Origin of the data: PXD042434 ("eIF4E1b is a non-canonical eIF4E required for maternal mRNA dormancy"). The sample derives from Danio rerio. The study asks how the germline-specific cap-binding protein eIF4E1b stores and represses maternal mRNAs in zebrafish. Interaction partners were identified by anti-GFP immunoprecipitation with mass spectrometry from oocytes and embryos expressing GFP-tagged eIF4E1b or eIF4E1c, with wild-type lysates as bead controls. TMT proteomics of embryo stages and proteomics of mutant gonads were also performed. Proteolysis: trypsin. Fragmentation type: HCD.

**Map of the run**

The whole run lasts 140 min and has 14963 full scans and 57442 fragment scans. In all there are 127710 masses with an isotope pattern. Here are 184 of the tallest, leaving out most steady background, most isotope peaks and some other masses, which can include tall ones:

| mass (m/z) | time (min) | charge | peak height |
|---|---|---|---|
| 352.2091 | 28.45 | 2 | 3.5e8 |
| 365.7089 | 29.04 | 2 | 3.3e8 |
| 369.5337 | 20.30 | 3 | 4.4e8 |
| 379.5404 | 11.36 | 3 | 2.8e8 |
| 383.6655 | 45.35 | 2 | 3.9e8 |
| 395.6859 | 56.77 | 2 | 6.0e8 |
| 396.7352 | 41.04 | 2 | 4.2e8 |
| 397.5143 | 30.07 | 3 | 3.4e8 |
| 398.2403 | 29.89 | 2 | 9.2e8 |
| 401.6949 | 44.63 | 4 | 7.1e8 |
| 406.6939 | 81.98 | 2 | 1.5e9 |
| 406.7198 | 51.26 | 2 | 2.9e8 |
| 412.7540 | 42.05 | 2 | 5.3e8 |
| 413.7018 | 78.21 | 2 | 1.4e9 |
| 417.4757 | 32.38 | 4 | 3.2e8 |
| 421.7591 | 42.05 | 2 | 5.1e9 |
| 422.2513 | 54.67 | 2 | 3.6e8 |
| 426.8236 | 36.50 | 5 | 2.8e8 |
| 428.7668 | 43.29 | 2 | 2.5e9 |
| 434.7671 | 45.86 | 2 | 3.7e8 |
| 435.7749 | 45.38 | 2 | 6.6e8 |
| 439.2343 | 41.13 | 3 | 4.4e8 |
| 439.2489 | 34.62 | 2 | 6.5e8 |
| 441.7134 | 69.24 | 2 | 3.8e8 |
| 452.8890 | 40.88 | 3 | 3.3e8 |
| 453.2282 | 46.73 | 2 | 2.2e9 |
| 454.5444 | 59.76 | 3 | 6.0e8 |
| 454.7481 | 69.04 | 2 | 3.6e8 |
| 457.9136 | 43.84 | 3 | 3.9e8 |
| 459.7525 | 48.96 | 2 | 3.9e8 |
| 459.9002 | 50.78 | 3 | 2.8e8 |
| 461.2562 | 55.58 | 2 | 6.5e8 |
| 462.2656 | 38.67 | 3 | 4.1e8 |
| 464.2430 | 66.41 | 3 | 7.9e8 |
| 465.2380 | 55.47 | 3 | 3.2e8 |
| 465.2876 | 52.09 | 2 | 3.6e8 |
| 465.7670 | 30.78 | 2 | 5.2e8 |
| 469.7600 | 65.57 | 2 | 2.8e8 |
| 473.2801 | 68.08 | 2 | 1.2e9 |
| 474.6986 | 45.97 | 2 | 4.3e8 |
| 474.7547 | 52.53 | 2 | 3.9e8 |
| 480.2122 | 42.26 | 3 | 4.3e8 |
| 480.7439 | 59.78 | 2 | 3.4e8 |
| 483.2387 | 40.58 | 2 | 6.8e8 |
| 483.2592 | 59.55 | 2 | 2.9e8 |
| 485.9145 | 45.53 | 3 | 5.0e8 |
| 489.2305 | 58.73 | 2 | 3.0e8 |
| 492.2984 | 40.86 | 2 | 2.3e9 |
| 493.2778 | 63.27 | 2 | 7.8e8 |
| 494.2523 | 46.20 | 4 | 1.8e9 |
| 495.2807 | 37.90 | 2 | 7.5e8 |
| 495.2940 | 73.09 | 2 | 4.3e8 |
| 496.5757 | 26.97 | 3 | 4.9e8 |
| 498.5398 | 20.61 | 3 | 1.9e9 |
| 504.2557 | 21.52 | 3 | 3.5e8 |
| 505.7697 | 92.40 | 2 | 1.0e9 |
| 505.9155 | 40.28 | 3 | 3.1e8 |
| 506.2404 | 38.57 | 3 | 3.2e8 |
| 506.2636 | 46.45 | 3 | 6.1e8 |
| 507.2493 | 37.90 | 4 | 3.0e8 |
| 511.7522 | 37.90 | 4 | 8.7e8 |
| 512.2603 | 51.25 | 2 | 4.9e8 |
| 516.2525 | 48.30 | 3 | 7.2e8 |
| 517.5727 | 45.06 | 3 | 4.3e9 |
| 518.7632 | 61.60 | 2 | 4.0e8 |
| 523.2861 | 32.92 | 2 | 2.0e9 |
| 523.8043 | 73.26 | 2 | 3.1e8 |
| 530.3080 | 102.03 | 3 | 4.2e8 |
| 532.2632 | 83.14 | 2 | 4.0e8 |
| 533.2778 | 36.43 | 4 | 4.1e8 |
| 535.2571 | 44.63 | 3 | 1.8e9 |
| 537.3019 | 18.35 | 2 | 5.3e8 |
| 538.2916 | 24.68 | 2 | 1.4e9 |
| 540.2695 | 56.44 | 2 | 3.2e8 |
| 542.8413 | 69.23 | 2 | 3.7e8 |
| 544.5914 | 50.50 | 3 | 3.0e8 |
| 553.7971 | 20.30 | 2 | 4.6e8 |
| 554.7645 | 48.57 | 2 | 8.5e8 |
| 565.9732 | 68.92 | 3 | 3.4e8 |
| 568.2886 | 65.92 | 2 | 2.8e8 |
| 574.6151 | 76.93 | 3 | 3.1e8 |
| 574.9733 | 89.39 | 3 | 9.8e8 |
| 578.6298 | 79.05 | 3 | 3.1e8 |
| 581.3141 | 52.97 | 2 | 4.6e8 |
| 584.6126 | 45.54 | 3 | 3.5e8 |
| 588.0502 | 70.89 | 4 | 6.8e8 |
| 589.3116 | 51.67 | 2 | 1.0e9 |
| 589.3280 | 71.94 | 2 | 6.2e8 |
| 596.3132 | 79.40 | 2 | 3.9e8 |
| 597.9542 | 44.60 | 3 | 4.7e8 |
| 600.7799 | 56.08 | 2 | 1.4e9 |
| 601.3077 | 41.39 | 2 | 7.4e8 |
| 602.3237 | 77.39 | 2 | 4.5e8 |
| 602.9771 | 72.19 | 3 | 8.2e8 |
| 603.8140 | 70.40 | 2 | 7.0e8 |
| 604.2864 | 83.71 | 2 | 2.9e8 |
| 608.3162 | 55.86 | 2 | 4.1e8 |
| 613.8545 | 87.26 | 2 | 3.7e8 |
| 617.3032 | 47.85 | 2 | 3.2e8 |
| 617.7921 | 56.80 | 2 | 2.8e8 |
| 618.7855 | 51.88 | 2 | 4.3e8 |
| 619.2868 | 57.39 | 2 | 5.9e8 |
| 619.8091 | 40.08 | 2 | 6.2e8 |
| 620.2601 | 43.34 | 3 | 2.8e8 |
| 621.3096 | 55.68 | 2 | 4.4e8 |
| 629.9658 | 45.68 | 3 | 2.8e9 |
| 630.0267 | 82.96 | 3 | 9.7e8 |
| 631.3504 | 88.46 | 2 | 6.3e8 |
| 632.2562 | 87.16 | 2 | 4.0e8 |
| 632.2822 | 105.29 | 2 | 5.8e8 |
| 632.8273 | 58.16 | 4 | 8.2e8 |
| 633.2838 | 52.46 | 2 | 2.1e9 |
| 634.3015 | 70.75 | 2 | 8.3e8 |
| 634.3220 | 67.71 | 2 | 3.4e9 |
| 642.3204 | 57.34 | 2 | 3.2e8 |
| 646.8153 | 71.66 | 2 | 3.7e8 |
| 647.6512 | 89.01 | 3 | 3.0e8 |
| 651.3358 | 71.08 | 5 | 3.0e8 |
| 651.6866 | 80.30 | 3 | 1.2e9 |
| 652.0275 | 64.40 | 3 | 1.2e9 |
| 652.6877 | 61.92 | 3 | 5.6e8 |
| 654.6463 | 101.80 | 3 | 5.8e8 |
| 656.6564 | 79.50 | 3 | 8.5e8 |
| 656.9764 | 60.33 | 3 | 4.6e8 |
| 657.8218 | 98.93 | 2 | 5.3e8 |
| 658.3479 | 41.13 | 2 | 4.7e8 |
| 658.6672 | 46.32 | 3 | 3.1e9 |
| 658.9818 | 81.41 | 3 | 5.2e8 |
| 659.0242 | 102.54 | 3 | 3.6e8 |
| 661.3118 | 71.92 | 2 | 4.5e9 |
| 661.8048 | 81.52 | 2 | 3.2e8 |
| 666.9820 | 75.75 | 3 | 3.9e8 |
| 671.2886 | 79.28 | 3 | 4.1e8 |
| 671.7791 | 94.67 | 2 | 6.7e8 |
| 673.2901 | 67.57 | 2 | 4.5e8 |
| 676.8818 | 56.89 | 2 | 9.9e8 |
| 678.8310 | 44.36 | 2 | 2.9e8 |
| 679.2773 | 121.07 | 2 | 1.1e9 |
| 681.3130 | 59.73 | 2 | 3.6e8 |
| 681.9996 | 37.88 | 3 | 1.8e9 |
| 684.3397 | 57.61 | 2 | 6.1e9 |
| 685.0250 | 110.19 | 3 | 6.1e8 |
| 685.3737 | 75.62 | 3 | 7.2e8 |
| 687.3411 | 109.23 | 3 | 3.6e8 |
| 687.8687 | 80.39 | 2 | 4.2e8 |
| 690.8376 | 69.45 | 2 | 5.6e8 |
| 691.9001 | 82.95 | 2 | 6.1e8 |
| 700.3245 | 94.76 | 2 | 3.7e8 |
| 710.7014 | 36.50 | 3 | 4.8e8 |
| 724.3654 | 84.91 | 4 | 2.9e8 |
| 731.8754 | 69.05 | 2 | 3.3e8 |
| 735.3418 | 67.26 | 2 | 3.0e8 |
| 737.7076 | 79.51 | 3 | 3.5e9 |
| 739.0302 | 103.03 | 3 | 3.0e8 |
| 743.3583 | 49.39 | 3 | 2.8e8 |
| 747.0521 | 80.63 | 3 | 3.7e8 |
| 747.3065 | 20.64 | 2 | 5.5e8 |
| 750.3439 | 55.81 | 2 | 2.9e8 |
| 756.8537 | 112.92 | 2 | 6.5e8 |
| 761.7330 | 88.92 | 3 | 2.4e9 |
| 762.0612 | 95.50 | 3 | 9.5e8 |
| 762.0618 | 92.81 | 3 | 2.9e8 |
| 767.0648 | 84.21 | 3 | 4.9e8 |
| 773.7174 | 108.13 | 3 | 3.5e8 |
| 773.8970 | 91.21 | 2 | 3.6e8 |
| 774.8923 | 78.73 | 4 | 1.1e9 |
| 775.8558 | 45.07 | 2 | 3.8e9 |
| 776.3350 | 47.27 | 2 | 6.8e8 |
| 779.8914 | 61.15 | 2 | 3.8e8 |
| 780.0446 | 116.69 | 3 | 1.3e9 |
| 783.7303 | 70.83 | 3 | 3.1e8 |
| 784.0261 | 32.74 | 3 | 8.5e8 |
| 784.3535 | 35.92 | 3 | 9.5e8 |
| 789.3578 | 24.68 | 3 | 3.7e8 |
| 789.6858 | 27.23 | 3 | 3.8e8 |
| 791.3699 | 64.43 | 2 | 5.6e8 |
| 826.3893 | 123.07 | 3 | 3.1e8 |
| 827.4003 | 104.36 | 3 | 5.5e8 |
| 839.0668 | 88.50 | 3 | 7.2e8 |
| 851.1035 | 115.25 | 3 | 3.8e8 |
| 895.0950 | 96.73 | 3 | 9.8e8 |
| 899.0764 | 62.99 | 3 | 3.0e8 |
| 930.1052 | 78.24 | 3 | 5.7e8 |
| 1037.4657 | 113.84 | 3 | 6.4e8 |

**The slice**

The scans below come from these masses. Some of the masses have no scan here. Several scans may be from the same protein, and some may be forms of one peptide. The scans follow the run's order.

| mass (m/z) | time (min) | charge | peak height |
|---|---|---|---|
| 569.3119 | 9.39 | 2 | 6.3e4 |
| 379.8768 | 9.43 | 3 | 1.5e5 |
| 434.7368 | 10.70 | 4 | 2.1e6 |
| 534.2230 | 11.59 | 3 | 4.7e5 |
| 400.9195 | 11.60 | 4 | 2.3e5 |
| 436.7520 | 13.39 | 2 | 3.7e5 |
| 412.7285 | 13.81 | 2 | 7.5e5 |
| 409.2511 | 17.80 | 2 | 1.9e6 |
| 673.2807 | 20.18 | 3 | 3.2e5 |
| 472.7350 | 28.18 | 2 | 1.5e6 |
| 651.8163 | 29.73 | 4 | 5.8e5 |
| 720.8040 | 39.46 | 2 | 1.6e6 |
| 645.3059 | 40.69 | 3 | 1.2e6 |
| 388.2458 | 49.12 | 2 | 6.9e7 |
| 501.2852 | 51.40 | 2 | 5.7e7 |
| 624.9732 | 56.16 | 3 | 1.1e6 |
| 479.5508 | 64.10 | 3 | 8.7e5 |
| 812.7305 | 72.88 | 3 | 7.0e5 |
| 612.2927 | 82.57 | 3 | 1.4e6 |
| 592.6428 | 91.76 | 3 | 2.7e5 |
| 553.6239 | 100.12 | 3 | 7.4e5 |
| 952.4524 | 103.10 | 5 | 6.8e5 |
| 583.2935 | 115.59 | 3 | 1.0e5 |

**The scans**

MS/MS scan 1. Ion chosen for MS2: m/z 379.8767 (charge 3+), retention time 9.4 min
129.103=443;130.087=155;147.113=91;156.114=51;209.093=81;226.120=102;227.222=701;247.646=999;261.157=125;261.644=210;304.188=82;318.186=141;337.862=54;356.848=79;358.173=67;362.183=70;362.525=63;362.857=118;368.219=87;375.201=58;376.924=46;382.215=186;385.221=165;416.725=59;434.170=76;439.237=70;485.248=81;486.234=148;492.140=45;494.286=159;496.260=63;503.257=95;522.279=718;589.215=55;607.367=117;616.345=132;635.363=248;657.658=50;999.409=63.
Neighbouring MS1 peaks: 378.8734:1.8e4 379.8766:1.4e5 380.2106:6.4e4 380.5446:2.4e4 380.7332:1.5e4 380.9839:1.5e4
Plausible peptides:
- IRDHLQNNK: almost certain, 99%
Ion assignments:
- 129.103: y1-H2O+
- 130.087: y1-NH3+
- 147.113: y1+
- 261.157: y2+
- 261.644: b4++
- 318.186: b5++
- 358.173: y3-NH3+
- 375.201: y3+
- 382.215: b6++
- 385.221: b3+
- 439.237: b7++
- 485.248: y4-H2O+
- 486.234: y4-NH3+
- 494.286: a4+
- 496.260: b8++
- 503.257: y4+
- 522.279: b4+
- 607.367: a5+
- 616.345: y5+
- 635.363: b5+

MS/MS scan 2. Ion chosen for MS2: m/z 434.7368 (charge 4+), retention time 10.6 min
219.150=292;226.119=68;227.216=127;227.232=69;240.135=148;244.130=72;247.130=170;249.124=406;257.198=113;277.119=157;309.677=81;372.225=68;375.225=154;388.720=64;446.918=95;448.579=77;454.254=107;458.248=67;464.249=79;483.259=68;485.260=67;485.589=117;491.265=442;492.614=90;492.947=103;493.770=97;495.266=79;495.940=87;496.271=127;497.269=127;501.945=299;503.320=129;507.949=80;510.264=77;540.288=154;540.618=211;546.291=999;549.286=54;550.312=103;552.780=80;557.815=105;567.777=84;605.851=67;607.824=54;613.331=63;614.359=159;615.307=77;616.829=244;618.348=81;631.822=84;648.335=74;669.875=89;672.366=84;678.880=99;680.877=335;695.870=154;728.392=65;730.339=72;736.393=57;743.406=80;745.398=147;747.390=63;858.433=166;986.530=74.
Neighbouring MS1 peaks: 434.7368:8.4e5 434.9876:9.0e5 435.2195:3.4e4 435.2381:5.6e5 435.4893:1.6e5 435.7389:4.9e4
Plausible peptides: no peptide assigned

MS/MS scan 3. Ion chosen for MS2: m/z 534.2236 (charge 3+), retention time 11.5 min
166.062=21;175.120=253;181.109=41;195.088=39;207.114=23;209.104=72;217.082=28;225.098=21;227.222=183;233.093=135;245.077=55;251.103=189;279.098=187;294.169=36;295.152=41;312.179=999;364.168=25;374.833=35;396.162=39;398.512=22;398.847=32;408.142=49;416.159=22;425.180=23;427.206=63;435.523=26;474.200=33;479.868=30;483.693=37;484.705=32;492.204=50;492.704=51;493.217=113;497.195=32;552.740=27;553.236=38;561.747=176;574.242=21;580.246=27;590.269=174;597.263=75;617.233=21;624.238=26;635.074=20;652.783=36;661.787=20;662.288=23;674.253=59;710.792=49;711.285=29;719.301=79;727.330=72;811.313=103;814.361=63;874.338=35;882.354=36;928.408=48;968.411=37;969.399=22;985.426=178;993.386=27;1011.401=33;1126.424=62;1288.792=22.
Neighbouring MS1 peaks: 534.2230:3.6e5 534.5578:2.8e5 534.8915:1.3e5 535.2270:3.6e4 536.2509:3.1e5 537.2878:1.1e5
Plausible peptides:
- YDEAHGNSHYDHR: almost certain, 99%
Ion assignments:
- 175.120: y1+
- 181.109: int AH-CO
- 195.088: int HG
- 209.104: int AH
- 217.082: int DE-CO
- 225.098: int SH
- 245.077: int DE
- 251.103: a2+
- 279.098: b2+
- 294.169: y2-H2O+
- 295.152: y2-NH3+
- 312.179: y2+
- 364.168: y5++
- 396.162: int HGNS
- 398.512: y10+++
- 398.847: y10+++ isotope
- 408.142: b3+
- 416.159: int HYD
- 427.206: y3+
- 479.868: y12+++
- 484.705: y8-NH3++
- 493.217: y8++
- 497.195: b9-H2O++
- 552.740: y9-H2O++
- 553.236: y9-NH3++
- 561.747: y9++
- 590.269: y4+
- 597.263: y10++
- 652.783: y11-H2O++
- 661.787: y11++
- 662.288: y11++ isotope
- 710.792: y12-NH3++
- 719.301: y12++
- 727.330: y5+
- 814.361: y6+
- 874.338: b8+
- 928.408: y7+
- 985.426: y8+
- 993.386: b9-H2O+
- 1011.401: b9+

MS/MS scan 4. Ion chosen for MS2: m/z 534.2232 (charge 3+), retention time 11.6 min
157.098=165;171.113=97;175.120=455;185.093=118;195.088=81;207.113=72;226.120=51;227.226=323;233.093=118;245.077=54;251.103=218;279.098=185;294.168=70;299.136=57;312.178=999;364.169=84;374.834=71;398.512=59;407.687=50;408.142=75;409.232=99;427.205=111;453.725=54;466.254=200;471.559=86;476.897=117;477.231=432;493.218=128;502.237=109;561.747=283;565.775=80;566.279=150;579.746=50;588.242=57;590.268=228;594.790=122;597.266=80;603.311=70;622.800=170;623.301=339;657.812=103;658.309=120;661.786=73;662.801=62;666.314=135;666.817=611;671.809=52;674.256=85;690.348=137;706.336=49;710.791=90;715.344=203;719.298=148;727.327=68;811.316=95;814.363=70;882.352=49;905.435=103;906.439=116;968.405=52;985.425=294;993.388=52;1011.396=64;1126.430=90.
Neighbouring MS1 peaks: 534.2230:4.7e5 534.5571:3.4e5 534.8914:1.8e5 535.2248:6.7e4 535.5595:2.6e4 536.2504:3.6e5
The same precursor as scan 3 and at about the same time. Recurring here: scan 3's y6+, y8+, y8++, y9++, y10++, y10+++, y11++ and y12++.
Plausible peptides:
- YDEAHGNSHYDHR: almost certain, 99%
Ion assignments:
- 175.120: y1+
- 195.088: int HG
- 245.077: int DE
- 251.103: a2+
- 279.098: b2+
- 294.168: y2-H2O+
- 312.178: y2+
- 364.169: y5++
- 398.512: y10+++
- 407.687: y6++
- 408.142: b3+
- 427.205: y3+
- 493.218: y8++
- 561.747: y9++
- 590.268: y4+
- 597.266: y10++
- 661.786: y11++
- 710.791: y12-NH3++
- 719.298: y12++
- 727.327: y5+
- 814.363: y6+
- 968.405: y8-NH3+
- 985.425: y8+
- 993.388: b9-H2O+
- 1011.396: b9+

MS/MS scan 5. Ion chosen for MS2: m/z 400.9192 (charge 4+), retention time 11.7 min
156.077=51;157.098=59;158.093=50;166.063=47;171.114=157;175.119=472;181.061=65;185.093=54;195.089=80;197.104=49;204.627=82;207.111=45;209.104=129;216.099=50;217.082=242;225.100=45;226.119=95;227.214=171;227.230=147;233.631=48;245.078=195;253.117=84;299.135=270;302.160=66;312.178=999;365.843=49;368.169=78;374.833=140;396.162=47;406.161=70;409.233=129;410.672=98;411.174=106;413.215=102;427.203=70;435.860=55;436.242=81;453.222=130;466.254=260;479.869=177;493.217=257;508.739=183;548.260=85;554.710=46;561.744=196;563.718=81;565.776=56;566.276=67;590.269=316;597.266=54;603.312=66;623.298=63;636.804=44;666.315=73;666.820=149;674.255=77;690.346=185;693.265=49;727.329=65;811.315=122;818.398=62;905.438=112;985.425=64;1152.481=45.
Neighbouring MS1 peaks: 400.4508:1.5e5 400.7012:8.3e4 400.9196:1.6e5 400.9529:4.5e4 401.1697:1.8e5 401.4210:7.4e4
Same neutral mass as scan 4, at another charge and at about the same time. The peaks in common include that scan's y2+, y3+, y4+, y5+, y8+, y8++, y9++ and y10++.
Plausible peptides:
- YDEAHGNSHYDHR: almost certain, 99%
Ion assignments:
- 158.093: y1-NH3+
- 175.119: y1+
- 299.135: y10++++
- 312.178: y2+
- 374.833: y9+++
- 396.162: int HGNS
- 427.203: y3+
- 479.869: y12+++
- 493.217: y8++
- 561.744: y9++
- 590.269: y4+
- 597.266: y10++
- 727.329: y5+
- 985.425: y8+

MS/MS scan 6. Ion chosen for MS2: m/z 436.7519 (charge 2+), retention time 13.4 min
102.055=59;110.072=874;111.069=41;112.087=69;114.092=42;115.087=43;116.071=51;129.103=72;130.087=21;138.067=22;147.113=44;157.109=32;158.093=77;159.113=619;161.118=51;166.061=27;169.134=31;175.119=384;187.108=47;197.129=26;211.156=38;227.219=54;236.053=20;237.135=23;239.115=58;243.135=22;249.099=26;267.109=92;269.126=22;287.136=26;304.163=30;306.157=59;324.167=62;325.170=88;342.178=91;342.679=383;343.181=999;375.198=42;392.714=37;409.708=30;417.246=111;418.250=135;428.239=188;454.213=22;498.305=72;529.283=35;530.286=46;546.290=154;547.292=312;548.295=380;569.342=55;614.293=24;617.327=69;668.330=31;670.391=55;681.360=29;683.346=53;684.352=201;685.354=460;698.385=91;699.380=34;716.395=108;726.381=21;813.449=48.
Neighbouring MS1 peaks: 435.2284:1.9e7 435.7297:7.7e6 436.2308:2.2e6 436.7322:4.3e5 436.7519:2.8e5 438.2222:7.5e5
Plausible peptides:
- RVLEAER: highly likely, 95%
Ion assignments:
- 102.055: imm E
- 112.087: imm R-NH3
- 157.109: y1-H2O+
- 158.093: y1-NH3+
- 175.119: y1+
- 287.136: y2-NH3+
- 304.163: y2+
- 375.198: y3+
- 428.239: precursor-NH3++
- 498.305: b4+
- 569.342: b5+
- 617.327: y5+
- 670.391: a6+
- 681.360: b6-NH3+
- 698.385: b6+
- 716.395: y6+
Another precursor seems to contribute: SVHELER (2+), giving b2+ 187.108, b3+ 324.167, y3+ 417.246, y4+ 546.290, y5+ 683.346

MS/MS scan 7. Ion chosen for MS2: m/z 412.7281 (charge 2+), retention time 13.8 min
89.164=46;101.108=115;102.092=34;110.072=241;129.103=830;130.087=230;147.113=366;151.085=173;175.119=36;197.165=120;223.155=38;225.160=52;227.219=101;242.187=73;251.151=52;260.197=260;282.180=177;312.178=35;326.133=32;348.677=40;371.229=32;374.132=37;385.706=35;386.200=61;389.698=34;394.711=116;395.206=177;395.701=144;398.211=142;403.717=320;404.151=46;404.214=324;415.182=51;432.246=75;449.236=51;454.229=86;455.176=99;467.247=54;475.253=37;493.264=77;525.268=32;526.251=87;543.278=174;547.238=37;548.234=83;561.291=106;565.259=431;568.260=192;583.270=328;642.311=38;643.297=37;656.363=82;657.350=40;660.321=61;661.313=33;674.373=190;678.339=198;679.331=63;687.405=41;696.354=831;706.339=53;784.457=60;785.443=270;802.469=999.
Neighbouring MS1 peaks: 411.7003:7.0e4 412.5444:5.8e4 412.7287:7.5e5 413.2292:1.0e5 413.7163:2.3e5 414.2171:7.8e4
Plausible peptides: no confident match

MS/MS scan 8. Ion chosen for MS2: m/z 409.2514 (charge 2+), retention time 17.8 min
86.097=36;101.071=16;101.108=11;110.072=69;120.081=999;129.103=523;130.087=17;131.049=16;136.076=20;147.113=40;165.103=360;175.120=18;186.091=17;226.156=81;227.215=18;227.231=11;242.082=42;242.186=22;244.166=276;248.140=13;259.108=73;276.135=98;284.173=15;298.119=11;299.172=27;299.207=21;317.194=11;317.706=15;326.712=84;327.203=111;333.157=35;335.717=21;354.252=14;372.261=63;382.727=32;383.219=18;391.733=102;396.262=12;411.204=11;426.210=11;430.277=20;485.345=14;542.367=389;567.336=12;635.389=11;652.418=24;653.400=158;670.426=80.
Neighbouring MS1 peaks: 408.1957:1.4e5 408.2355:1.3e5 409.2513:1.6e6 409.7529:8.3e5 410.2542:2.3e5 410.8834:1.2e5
Plausible peptides:
- FQGLKPK: highly likely, 90%
Ion assignments:
- 86.097: imm L/I
- 101.071: imm Q
- 101.108: imm K
- 120.081: imm F
- 129.103: y1-H2O+
- 130.087: y1-NH3+
- 147.113: y1+
- 226.156: y2-H2O+
- 242.186: int LK
- 244.166: y2+
- 248.140: a2+
- 259.108: b2-NH3+
- 276.135: b2+
- 299.172: int QGL
- 299.207: int GLK
- 327.203: y6-NH3++
- 333.157: b3+
- 335.717: y6++
- 354.252: y3-H2O+
- 372.261: y3+
- 396.262: int GLKP
- 485.345: y4+
- 542.367: y5+
- 653.400: y6-NH3+
- 670.426: y6+

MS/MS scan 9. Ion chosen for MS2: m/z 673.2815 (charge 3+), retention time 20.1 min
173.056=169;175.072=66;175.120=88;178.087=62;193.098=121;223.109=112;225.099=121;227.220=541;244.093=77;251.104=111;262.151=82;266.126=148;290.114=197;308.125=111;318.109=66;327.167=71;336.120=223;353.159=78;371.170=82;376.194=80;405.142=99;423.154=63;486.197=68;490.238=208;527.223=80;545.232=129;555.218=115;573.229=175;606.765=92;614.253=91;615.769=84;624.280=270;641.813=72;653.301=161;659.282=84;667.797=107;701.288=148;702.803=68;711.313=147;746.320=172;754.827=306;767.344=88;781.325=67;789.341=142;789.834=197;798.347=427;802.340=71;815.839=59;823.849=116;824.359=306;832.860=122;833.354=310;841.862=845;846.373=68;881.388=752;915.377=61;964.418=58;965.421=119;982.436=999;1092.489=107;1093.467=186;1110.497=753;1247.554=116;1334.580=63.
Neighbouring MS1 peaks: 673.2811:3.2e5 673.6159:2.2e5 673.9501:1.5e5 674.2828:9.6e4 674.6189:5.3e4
Plausible peptides:
- DGYSSSSSHQTGGNYNNSR: almost certain, 99%
Ion assignments:
- 173.056: b2+
- 175.072: int SS
- 175.120: y1+
- 223.109: int YS-CO
- 225.099: int SH
- 251.104: int YS
- 262.151: y2+
- 266.126: int HQ
- 308.125: a3+
- 318.109: b3-H2O+
- 336.120: b3+
- 353.159: int SHQ
- 376.194: y3+
- 405.142: b4-H2O+
- 423.154: b4+
- 490.238: y4+
- 615.769: y11-NH3++
- 624.280: y11++
- 653.301: y5+
- 659.282: y12-NH3++
- 667.797: y12++
- 702.803: y13-NH3++
- 711.313: y13++
- 746.320: y14-NH3++
- 754.827: y14++
- 767.344: y6+
- 789.341: y15-H2O++
- 789.834: y15-NH3++
- 798.347: y15++
- 824.359: y7+
- 832.860: y16-H2O++
- 833.354: y16-NH3++
- 841.862: y16++
- 881.388: y8+
- 964.418: y9-H2O+
- 982.436: y9+
- 1092.489: y10-H2O+
- 1093.467: y10-NH3+
- 1110.497: y10+
- 1247.554: y11+
- 1334.580: y12+

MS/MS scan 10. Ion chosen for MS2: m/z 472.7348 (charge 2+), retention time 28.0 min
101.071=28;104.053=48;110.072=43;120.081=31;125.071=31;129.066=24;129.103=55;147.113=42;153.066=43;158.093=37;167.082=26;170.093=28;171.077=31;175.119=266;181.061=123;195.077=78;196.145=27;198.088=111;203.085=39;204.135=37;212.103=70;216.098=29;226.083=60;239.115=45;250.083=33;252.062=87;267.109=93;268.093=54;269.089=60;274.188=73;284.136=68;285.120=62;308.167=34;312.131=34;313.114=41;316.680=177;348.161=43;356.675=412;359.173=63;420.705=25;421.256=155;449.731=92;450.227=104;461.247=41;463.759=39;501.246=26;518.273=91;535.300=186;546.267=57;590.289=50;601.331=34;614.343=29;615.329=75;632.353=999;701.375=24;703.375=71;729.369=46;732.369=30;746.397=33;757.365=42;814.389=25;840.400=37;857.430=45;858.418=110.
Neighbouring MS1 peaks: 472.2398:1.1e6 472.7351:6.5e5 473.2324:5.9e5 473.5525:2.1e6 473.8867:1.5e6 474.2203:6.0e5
Plausible peptides: no peptide assigned

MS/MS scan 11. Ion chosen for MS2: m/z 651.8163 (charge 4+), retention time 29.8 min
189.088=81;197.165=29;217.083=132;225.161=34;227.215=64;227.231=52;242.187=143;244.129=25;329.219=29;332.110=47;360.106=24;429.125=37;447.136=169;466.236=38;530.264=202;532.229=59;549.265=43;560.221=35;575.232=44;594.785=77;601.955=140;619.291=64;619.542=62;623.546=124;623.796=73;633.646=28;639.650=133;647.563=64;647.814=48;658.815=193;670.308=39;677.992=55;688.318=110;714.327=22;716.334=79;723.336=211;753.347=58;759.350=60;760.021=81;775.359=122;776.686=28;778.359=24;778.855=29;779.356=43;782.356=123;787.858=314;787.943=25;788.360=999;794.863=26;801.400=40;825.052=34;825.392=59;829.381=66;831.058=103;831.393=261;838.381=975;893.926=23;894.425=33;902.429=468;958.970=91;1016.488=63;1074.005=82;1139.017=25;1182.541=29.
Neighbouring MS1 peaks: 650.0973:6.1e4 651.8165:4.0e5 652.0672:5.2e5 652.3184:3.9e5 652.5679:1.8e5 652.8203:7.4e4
Plausible peptides:
- LKSEDDIKTEEQEQRPEASSER: almost certain, 99%
Ion assignments:
- 189.088: int SE-CO
- 217.083: int SE
- 225.161: b2-NH3+
- 242.187: b2+
- 329.219: b3+
- 332.110: int SED
- 360.106: int EDD
- 447.136: int SEDD
- 466.236: y8++
- 530.264: y9++
- 549.265: y5+
- 594.785: y10++
- 601.955: y15+++
- 623.546: y21++++
- 623.796: y21++++ isotope
- 639.650: y16+++
- 647.563: precursor-NH3++++
- 647.814: precursor-NH3++++ isotope
- 658.815: y11++
- 670.308: b6-H2O+
- 677.992: y17+++
- 688.318: b6+
- 714.327: y12-H2O++
- 716.334: y18+++
- 723.336: y12++
- 759.350: y19+++
- 775.359: y7+
- 778.855: y13-H2O++
- 779.356: y13-H2O++ isotope
- 787.858: y13++
- 788.360: y20+++
- 801.400: b7+
- 829.381: y14-H2O++
- 831.058: y21+++
- 831.393: y21+++ isotope
- 838.381: y14++
- 902.429: y15++
- 958.970: y16++
- 1016.488: y17++
- 1074.005: y18++

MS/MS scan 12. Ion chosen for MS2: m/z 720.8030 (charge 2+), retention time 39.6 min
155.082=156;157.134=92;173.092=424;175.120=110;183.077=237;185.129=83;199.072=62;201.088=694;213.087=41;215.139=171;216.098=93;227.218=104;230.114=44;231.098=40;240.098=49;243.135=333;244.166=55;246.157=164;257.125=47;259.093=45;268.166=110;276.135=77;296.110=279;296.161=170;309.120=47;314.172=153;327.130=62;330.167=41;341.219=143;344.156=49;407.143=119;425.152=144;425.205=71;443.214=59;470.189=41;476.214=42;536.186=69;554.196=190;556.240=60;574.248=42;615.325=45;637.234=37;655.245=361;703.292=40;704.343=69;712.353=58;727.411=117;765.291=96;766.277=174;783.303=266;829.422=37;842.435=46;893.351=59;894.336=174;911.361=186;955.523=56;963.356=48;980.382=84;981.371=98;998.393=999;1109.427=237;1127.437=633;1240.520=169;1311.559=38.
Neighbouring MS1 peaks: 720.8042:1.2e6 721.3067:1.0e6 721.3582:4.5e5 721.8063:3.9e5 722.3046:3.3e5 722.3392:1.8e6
Plausible peptides:
- EALESQQTEEC[+45.9877]K: highly likely, 90%
Ion assignments:
- 157.134: int AL-CO
- 173.092: a2+
- 183.077: b2-H2O+
- 185.129: int AL
- 201.088: b2+
- 213.087: int TE-H2O
- 215.139: int LE-CO
- 216.098: int SQ
- 230.114: int QT
- 231.098: int TE
- 243.135: int LE
- 257.125: int QQ
- 259.093: int EE
- 296.110: y2+
- 296.161: b3-H2O+
- 314.172: b3+
- 330.167: int LES
- 344.156: int SQQ
- 407.143: y3-H2O+
- 425.152: y3+
- 425.205: b4-H2O+
- 443.214: b4+
- 536.186: y4-H2O+
- 554.196: y4+
- 637.234: y5-H2O+
- 655.245: y5+
- 765.291: y6-H2O+
- 766.277: y6-NH3+
- 783.303: y6+
- 893.351: y7-H2O+
- 894.336: y7-NH3+
- 911.361: y7+
- 980.382: y8-H2O+
- 981.371: y8-NH3+
- 998.393: y8+
- 1109.427: y9-H2O+
- 1127.437: y9+
- 1240.520: y10+
- 1311.559: y11+

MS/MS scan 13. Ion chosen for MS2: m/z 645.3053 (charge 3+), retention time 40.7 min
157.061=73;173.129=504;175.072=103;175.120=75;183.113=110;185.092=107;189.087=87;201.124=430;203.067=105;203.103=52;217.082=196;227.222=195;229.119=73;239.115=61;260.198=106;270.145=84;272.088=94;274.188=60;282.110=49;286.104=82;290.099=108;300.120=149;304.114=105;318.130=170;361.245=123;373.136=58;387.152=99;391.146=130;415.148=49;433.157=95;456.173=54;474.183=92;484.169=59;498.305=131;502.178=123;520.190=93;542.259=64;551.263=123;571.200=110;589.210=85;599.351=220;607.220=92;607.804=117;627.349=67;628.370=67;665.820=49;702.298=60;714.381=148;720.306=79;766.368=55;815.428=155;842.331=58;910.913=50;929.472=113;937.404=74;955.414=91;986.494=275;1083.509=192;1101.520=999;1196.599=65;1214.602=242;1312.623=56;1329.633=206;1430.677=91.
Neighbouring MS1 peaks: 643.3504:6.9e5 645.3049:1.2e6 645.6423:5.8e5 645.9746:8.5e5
Plausible peptides:
- ISSDTTDLN(deam)GNTDTHTLK: almost certain, 99%
Ion assignments:
- 157.061: int SS-H2O
- 173.129: a2+
- 175.072: int SS
- 183.113: b2-H2O+
- 185.092: int TT-H2O
- 189.087: int DT-CO
- 201.124: b2+
- 203.067: int SD
- 203.103: int TT
- 217.082: int DT
- 229.119: int DL
- 239.115: int TH
- 260.198: y2+
- 270.145: b3-H2O+
- 272.088: int SSD-H2O
- 286.104: int SDT-H2O
- 290.099: int SSD
- 300.120: int DTT-H2O
- 304.114: int SDT
- 318.130: int DTT
- 361.245: y3+
- 391.146: int SSDT
- 433.157: int DTTD
- 498.305: y4+
- 542.259: y10-H2O++
- 551.263: y10++
- 599.351: y5+
- 607.804: y11++
- 702.298: b7-H2O+
- 714.381: y6+
- 720.306: b7+
- 766.368: y14++
- 815.428: y7+
- 910.913: y17++
- 929.472: y8+
- 986.494: y9+
- 1083.509: y10-H2O+
- 1101.520: y10+
- 1196.599: y11-H2O+
- 1214.602: y11+
- 1329.633: y12+
- 1430.677: y13+

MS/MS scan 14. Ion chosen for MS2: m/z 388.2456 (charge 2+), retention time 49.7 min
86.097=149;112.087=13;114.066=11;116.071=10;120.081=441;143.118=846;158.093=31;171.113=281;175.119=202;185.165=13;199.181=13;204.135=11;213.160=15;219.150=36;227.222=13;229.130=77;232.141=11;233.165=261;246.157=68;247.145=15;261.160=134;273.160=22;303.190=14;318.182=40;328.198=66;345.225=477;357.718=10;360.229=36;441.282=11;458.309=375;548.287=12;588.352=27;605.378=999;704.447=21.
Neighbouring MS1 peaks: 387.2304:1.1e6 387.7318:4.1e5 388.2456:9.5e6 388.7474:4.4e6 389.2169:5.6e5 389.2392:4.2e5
Plausible peptides:
- GLFLLGR: more likely than not, 70%
- VAFIIGR: less likely, 10%
- none of these: less likely, 20%
More than one peptide fits the precursor and some of the fragments.
Ion assignments (first sequence):
- 86.097: imm L/I
- 112.087: imm R-NH3
- 120.081: imm F
- 143.118: a2+
- 158.093: y1-NH3+
- 171.113: b2+
- 175.119: y1+
- 232.141: y2+
- 233.165: int LF-CO
- 261.160: int LF
- 303.190: y5++
- 318.182: b3+
- 328.198: y3-NH3+
- 345.225: y3+
- 441.282: y4-NH3+
- 458.309: y4+
- 588.352: y5-NH3+
- 605.378: y5+

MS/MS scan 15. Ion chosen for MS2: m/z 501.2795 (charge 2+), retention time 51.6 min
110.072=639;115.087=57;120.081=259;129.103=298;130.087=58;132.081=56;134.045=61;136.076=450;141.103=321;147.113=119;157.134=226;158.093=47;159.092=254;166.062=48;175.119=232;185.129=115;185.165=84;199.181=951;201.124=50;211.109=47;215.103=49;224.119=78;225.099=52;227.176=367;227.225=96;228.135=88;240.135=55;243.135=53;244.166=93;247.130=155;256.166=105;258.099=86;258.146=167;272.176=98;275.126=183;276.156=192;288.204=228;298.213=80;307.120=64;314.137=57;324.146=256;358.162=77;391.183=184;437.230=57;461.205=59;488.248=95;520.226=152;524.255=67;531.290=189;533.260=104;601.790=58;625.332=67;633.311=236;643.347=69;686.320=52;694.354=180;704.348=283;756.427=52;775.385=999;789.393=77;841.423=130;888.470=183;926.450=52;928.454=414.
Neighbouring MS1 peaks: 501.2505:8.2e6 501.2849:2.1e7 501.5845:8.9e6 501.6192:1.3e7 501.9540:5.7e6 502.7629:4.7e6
Plausible peptides:
- LLAALEDEK: almost certain, 99%
Ion assignments:
- 129.103: y1-H2O+
- 130.087: y1-NH3+
- 147.113: y1+
- 199.181: a2+
- 227.176: b2+
- 256.166: int LAA
- 258.146: y2-H2O+
- 276.156: y2+
- 298.213: b3+
- 358.162: int LED
- 391.183: y3+
- 520.226: y4+
- 633.311: y5+
- 704.348: y6+
- 775.385: y7+
- 888.470: y8+
Another precursor seems to contribute: IWHHSFYNELR (3+), giving y1+ 175.119, y2+ 288.204, b3+ 437.230, y4+ 531.290, y5+ 694.354, y6+ 841.423, y7+ 928.454

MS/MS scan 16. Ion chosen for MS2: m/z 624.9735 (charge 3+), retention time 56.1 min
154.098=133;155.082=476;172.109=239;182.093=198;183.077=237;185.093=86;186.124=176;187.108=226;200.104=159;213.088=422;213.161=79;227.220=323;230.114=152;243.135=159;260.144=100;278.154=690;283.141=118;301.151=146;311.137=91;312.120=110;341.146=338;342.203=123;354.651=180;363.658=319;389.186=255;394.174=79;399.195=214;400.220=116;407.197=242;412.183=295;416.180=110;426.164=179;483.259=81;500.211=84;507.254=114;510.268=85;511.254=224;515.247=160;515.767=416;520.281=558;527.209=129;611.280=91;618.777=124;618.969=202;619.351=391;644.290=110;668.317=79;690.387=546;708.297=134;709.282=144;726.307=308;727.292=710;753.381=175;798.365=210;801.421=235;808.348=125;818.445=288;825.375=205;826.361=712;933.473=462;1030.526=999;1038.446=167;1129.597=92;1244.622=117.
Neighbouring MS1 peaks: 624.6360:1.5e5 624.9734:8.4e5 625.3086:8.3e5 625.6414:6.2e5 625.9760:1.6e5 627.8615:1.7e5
Plausible peptides:
- QAEDGKDVPDQAVLEMK: almost certain, 99%
Ion assignments:
- 172.109: a2+
- 182.093: b2-H2O+
- 183.077: b2-NH3+
- 185.093: int PD-CO
- 186.124: int GK
- 200.104: b2+
- 213.088: int PD
- 213.161: int VL
- 243.135: int LE
- 260.144: y2-H2O+
- 278.154: y2+
- 301.151: a3+
- 311.137: b3-H2O+
- 312.120: b3-NH3+
- 341.146: int PDQ
- 342.203: int VLE
- 363.658: b7-H2O++
- 389.186: y3-H2O+
- 400.220: int GKDV
- 407.197: y3+
- 412.183: int PDQA
- 416.180: int DGKD
- 426.164: b4-H2O+
- 507.254: y9-NH3++
- 511.254: int PDQAV
- 515.767: y9++
- 520.281: y4+
- 611.280: b6-H2O+
- 618.777: b12-H2O++
- 618.969: precursor-H2O+++
- 619.351: y5+
- 668.317: b13-H2O++
- 690.387: y6+
- 726.307: b7-H2O+
- 727.292: b7-NH3+
- 801.421: y7-NH3+
- 818.445: y7+
- 825.375: b8-H2O+
- 826.361: b8-NH3+
- 933.473: y8+
- 1030.526: y9+
- 1038.446: b10-NH3+
- 1129.597: y10+
- 1244.622: y11+

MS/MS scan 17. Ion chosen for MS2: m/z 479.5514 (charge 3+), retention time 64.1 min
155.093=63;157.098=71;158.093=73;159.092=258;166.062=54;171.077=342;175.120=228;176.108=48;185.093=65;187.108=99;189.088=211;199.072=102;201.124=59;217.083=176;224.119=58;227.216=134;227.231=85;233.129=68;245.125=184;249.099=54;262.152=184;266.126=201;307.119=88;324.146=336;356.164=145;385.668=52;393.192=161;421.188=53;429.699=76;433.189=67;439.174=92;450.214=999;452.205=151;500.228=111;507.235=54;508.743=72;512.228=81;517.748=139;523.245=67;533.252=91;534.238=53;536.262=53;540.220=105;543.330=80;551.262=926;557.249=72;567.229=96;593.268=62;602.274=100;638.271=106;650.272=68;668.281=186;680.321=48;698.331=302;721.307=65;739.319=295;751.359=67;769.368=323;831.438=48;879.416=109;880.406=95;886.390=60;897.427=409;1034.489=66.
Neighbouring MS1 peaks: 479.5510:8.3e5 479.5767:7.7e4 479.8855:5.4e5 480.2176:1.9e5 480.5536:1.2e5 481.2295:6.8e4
Plausible peptides:
- TDWHQAFTGMSR: almost certain, 99%
Ion assignments:
- 158.093: y1-NH3+
- 159.092: imm W
- 175.120: y1+
- 189.088: a2+
- 199.072: b2-H2O+
- 217.083: b2+
- 245.125: y2-NH3+
- 262.152: y2+
- 266.126: int HQ
- 324.146: int WH
- 393.192: y3+
- 433.189: y4-NH3+
- 439.174: int DWH
- 450.214: y4+
- 452.205: int WHQ
- 508.743: y9-H2O++
- 512.228: a4+
- 517.748: y9++
- 523.245: int WHQA
- 533.252: y5-H2O+
- 534.238: y5-NH3+
- 540.220: b4+
- 551.262: y5+
- 567.229: int DWHQ
- 602.274: y10-NH3++
- 650.272: b5-H2O+
- 668.281: b5+
- 680.321: y6-H2O+
- 698.331: y6+
- 721.307: b6-H2O+
- 739.319: b6+
- 751.359: y7-H2O+
- 769.368: y7+
- 879.416: y8-H2O+
- 880.406: y8-NH3+
- 886.390: b7+
- 897.427: y8+
- 1034.489: y9+

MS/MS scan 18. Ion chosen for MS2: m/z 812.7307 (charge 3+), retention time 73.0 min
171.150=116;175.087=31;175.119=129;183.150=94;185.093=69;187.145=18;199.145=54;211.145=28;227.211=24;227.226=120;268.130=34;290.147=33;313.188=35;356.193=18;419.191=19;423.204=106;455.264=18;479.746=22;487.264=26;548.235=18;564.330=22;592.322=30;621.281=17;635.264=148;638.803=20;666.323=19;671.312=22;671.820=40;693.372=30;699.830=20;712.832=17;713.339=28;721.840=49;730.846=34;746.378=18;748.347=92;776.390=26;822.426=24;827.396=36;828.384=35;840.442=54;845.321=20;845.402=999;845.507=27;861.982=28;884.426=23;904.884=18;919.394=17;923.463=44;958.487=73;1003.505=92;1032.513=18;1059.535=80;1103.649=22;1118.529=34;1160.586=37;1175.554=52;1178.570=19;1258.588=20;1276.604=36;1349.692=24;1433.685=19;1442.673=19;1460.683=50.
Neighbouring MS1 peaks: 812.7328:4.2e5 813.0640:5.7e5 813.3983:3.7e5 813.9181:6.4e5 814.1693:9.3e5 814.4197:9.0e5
Plausible peptides:
- VVNAAHTFYN(deam)GTTTLPISEEDR: almost certain, 99%
Ion assignments:
- 171.150: a2+
- 175.119: y1+
- 183.150: int LP-CO
- 199.145: b2+
- 211.145: int LP
- 290.147: y2+
- 313.188: b3+
- 356.193: int VNAA
- 419.191: y3+
- 423.204: y7++
- 455.264: b5+
- 479.746: y8++
- 548.235: y4+
- 564.330: a6+
- 592.322: b6+
- 635.264: y5+
- 638.803: b12++
- 693.372: b7+
- 730.846: b14-H2O++
- 748.347: y6+
- 822.426: b8-H2O+
- 827.396: y7-H2O+
- 828.384: y7-NH3+
- 840.442: b8+
- 845.402: y7+
- 958.487: y8+
- 1003.505: b9+
- 1059.535: y9+
- 1118.529: b10+
- 1160.586: y10+
- 1175.554: b11+
- 1258.588: b12-H2O+
- 1276.604: b12+
- 1433.685: y13+
- 1460.683: b14-H2O+

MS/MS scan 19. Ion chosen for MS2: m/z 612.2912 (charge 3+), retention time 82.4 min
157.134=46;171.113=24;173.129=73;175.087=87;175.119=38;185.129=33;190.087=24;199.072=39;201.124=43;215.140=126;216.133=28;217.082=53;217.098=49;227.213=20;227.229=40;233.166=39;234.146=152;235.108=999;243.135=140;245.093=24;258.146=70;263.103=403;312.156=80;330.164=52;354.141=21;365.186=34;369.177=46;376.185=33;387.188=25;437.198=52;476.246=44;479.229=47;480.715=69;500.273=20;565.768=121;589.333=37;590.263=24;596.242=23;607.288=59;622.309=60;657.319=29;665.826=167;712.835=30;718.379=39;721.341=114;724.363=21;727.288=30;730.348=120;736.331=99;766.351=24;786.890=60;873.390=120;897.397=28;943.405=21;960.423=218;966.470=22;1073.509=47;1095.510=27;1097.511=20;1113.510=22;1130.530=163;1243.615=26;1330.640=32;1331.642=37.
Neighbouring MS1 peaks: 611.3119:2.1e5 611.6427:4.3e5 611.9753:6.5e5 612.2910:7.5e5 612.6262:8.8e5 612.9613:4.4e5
Plausible peptides:
- DFIESLGLSHEQNMSK: almost certain, 99%
Ion assignments:
- 171.113: int LG
- 173.129: int SL-CO
- 199.072: int ES-H2O
- 201.124: int SL
- 215.140: int IE-CO
- 216.133: y2-H2O+
- 217.082: int ES
- 234.146: y2+
- 235.108: a2+
- 243.135: int IE
- 245.093: b2-H2O+
- 258.146: int SLG
- 263.103: b2+
- 312.156: int IES-H2O
- 330.164: int IES
- 354.141: int SHE
- 365.186: y3+
- 376.185: b3+
- 387.188: int ESLG
- 437.198: y7++
- 479.229: y4+
- 480.715: y8++
- 565.768: y10++
- 590.263: y5-NH3+
- 607.288: y5+
- 622.309: y11++
- 657.319: y12-NH3++
- 665.826: y12++
- 721.341: y13-H2O++
- 730.348: y13++
- 736.331: y6+
- 786.890: y14++
- 873.390: y7+
- 943.405: y8-NH3+
- 960.423: y8+
- 1073.509: y9+
- 1113.510: y10-NH3+
- 1130.530: y10+
- 1243.615: y11+
- 1330.640: y12+
- 1331.642: y12+ isotope

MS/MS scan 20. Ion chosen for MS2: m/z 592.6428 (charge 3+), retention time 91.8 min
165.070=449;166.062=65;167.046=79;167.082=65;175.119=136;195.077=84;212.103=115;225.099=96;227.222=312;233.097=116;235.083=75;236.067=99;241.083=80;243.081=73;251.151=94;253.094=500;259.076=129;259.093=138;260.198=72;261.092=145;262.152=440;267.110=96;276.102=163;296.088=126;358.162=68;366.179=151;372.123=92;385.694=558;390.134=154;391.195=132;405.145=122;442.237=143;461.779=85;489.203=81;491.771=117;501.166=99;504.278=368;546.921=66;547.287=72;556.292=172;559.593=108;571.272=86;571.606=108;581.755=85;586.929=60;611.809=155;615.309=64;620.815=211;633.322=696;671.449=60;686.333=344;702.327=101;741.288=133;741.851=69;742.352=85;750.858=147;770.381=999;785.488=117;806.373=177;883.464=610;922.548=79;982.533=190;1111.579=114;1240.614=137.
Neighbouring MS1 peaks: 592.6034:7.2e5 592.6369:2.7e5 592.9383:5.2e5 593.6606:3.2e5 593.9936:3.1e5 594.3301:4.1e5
Plausible peptides:
- DHLMEDIHNGLQLLK: highly likely, 90%
Ion assignments:
- 225.099: a2+
- 235.083: b2-H2O+
- 253.094: b2+
- 260.198: y2+
- 366.179: b3+
- 461.779: y8++
- 581.755: b10++
- 671.449: y6+
- 702.327: b12++
- 741.288: b6+
- 785.488: y7+
- 922.548: y8+
Another precursor seems to contribute: M(ox)QEMEEVLHELESR (3+), giving y1+ 175.119, y2+ 262.152, b2+ 276.102, y3+ 391.195, b3+ 405.145, y4+ 504.278, y5+ 633.322, y6+ 770.381, y7+ 883.464, y8+ 982.533, y9+ 1111.579, y10+ 1240.614

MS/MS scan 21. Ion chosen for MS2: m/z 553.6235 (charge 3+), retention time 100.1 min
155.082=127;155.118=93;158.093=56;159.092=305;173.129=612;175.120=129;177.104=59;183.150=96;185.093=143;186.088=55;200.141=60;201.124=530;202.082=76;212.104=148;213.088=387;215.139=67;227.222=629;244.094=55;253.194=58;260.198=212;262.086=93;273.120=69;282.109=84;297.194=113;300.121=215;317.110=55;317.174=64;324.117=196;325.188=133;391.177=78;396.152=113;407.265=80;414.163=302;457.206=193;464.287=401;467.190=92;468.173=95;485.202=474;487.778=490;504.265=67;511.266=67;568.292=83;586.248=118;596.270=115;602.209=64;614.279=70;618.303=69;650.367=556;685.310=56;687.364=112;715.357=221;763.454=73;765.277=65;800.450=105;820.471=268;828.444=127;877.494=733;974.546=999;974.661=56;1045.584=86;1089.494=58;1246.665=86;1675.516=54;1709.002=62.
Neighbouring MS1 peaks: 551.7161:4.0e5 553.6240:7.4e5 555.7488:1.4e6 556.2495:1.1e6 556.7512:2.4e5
Plausible peptides:
- VTPDSNAPGGLWGFIK: almost certain, 99%
Ion assignments:
- 155.082: int PG
- 158.093: int NA-CO
- 159.092: imm W
- 173.129: a2+
- 185.093: int PD-CO
- 186.088: int NA
- 201.124: b2+
- 202.082: int SN
- 212.104: int PGG
- 213.088: int PD
- 260.198: y2+
- 273.120: int SNA
- 282.109: int PDS-H2O
- 300.121: int PDS
- 317.110: int DSN
- 317.174: y5-NH3++
- 325.188: int PGGL
- 391.177: int WGF
- 407.265: y3+
- 414.163: int PDSN
- 464.287: y4+
- 485.202: int PDSNA
- 487.778: y9++
- 504.265: int LWGF
- 511.266: int PGGLW
- 568.292: int PGGLWG
- 596.270: b6-H2O+
- 614.279: b6+
- 650.367: y5+
- 685.310: b7+
- 763.454: y6+
- 820.471: y7+
- 877.494: y8+
- 974.546: y9+
- 1045.584: y10+
- 1246.665: y12+

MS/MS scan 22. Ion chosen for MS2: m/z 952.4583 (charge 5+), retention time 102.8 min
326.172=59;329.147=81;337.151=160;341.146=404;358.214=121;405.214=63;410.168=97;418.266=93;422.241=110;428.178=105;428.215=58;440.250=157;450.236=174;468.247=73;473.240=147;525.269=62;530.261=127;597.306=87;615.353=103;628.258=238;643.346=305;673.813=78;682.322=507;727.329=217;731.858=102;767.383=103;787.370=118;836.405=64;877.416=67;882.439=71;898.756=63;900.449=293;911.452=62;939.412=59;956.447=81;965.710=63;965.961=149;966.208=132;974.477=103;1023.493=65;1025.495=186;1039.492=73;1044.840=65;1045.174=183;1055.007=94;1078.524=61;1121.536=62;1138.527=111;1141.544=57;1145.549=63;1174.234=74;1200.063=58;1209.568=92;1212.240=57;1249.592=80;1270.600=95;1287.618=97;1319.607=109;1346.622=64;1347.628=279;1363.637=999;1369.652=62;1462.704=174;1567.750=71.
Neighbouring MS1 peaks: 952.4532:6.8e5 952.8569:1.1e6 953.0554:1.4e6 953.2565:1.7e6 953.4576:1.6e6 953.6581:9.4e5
Plausible peptides: not identified

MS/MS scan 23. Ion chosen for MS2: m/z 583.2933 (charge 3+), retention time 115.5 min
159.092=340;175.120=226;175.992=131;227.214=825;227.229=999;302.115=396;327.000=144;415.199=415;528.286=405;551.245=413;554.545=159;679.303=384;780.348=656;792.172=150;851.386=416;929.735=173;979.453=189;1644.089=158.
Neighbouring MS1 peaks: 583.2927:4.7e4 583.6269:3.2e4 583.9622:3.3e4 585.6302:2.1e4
Plausible peptides:
- WDILIQQATQC[+45.9877]LNR: highly likely, 90%
Ion assignments:
- 159.092: imm W
- 175.120: y1+
- 302.115: b2+
- 415.199: b3+
- 528.286: b4+
- 551.245: y4+
- 679.303: y5+
- 780.348: y6+
- 851.386: y7+
- 979.453: y8+

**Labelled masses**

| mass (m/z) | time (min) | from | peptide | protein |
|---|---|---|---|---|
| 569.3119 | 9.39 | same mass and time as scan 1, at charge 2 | IRDHLQNNK | ddx21 |
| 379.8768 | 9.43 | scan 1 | IRDHLQNNK | ddx21 |
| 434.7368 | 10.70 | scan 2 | no label | - |
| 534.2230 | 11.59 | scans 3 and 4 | YDEAHGNSHYDHR | hnrnpul1 |
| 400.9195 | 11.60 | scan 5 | YDEAHGNSHYDHR | hnrnpul1 |
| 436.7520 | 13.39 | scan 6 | RVLEAER | scaper |
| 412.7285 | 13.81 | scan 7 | no label | - |
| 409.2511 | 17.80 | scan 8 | FQGLKPK | - |
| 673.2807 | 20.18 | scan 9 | DGYSSSSSHQTGGNYNNSR | hnrnpul1 |
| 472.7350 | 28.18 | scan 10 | no label | - |
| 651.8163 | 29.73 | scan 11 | LKSEDDIKTEEQEQRPEASSER | hnrnpul1 |
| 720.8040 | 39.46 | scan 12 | EALESQQTEEC[+45.9877]K | hnrnpul1 |
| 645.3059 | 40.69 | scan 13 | ISSDTTDLN(deam)GNTDTHTLK | ddx21 |
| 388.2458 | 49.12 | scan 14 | GLFLLGR (uncertain) | - |
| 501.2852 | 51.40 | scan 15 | LLAALEDEK | hnrnpul1 |
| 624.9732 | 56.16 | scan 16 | QAEDGKDVPDQAVLEMK | hnrnpul1 |
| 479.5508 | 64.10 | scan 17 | TDWHQAFTGMSR | prrc1 |
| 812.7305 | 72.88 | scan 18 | VVNAAHTFYN(deam)GTTTLPISEEDR | gmps |
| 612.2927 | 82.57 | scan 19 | DFIESLGLSHEQNMSK | eif3m |
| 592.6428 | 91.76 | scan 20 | DHLMEDIHNGLQLLK | ddx21 |
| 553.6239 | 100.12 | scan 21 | VTPDSNAPGGLWGFIK | prrc1 |
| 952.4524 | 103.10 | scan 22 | no label | - |
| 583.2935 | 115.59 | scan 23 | WDILIQQATQC[+45.9877]LNR | hnrnpul1 |

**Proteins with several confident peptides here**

- Scans 1, 13 and 20: 3 peptides of RNA helicase (ddx21, A0A2R9YJN8). These scans cover residues 46-60, 90-107 and 331-339 of its 791 residues.
- Scans 3, 4, 5, 9, 11, 12, 15, 16 and 23: 7 peptides of Heterogeneous nuclear ribonucleoprotein U-like 1 (hnrnpul1, Q6NUT5). These scans cover residues 35-43, 117-150, 165-177, 467-480, 535-551 and 658-676 of its 784 residues.
- Scans 17 and 21: 2 peptides of Protein PRRC1 (prrc1, Q5XJA3). These scans cover residues 193-208 and 400-411 of its 435 residues.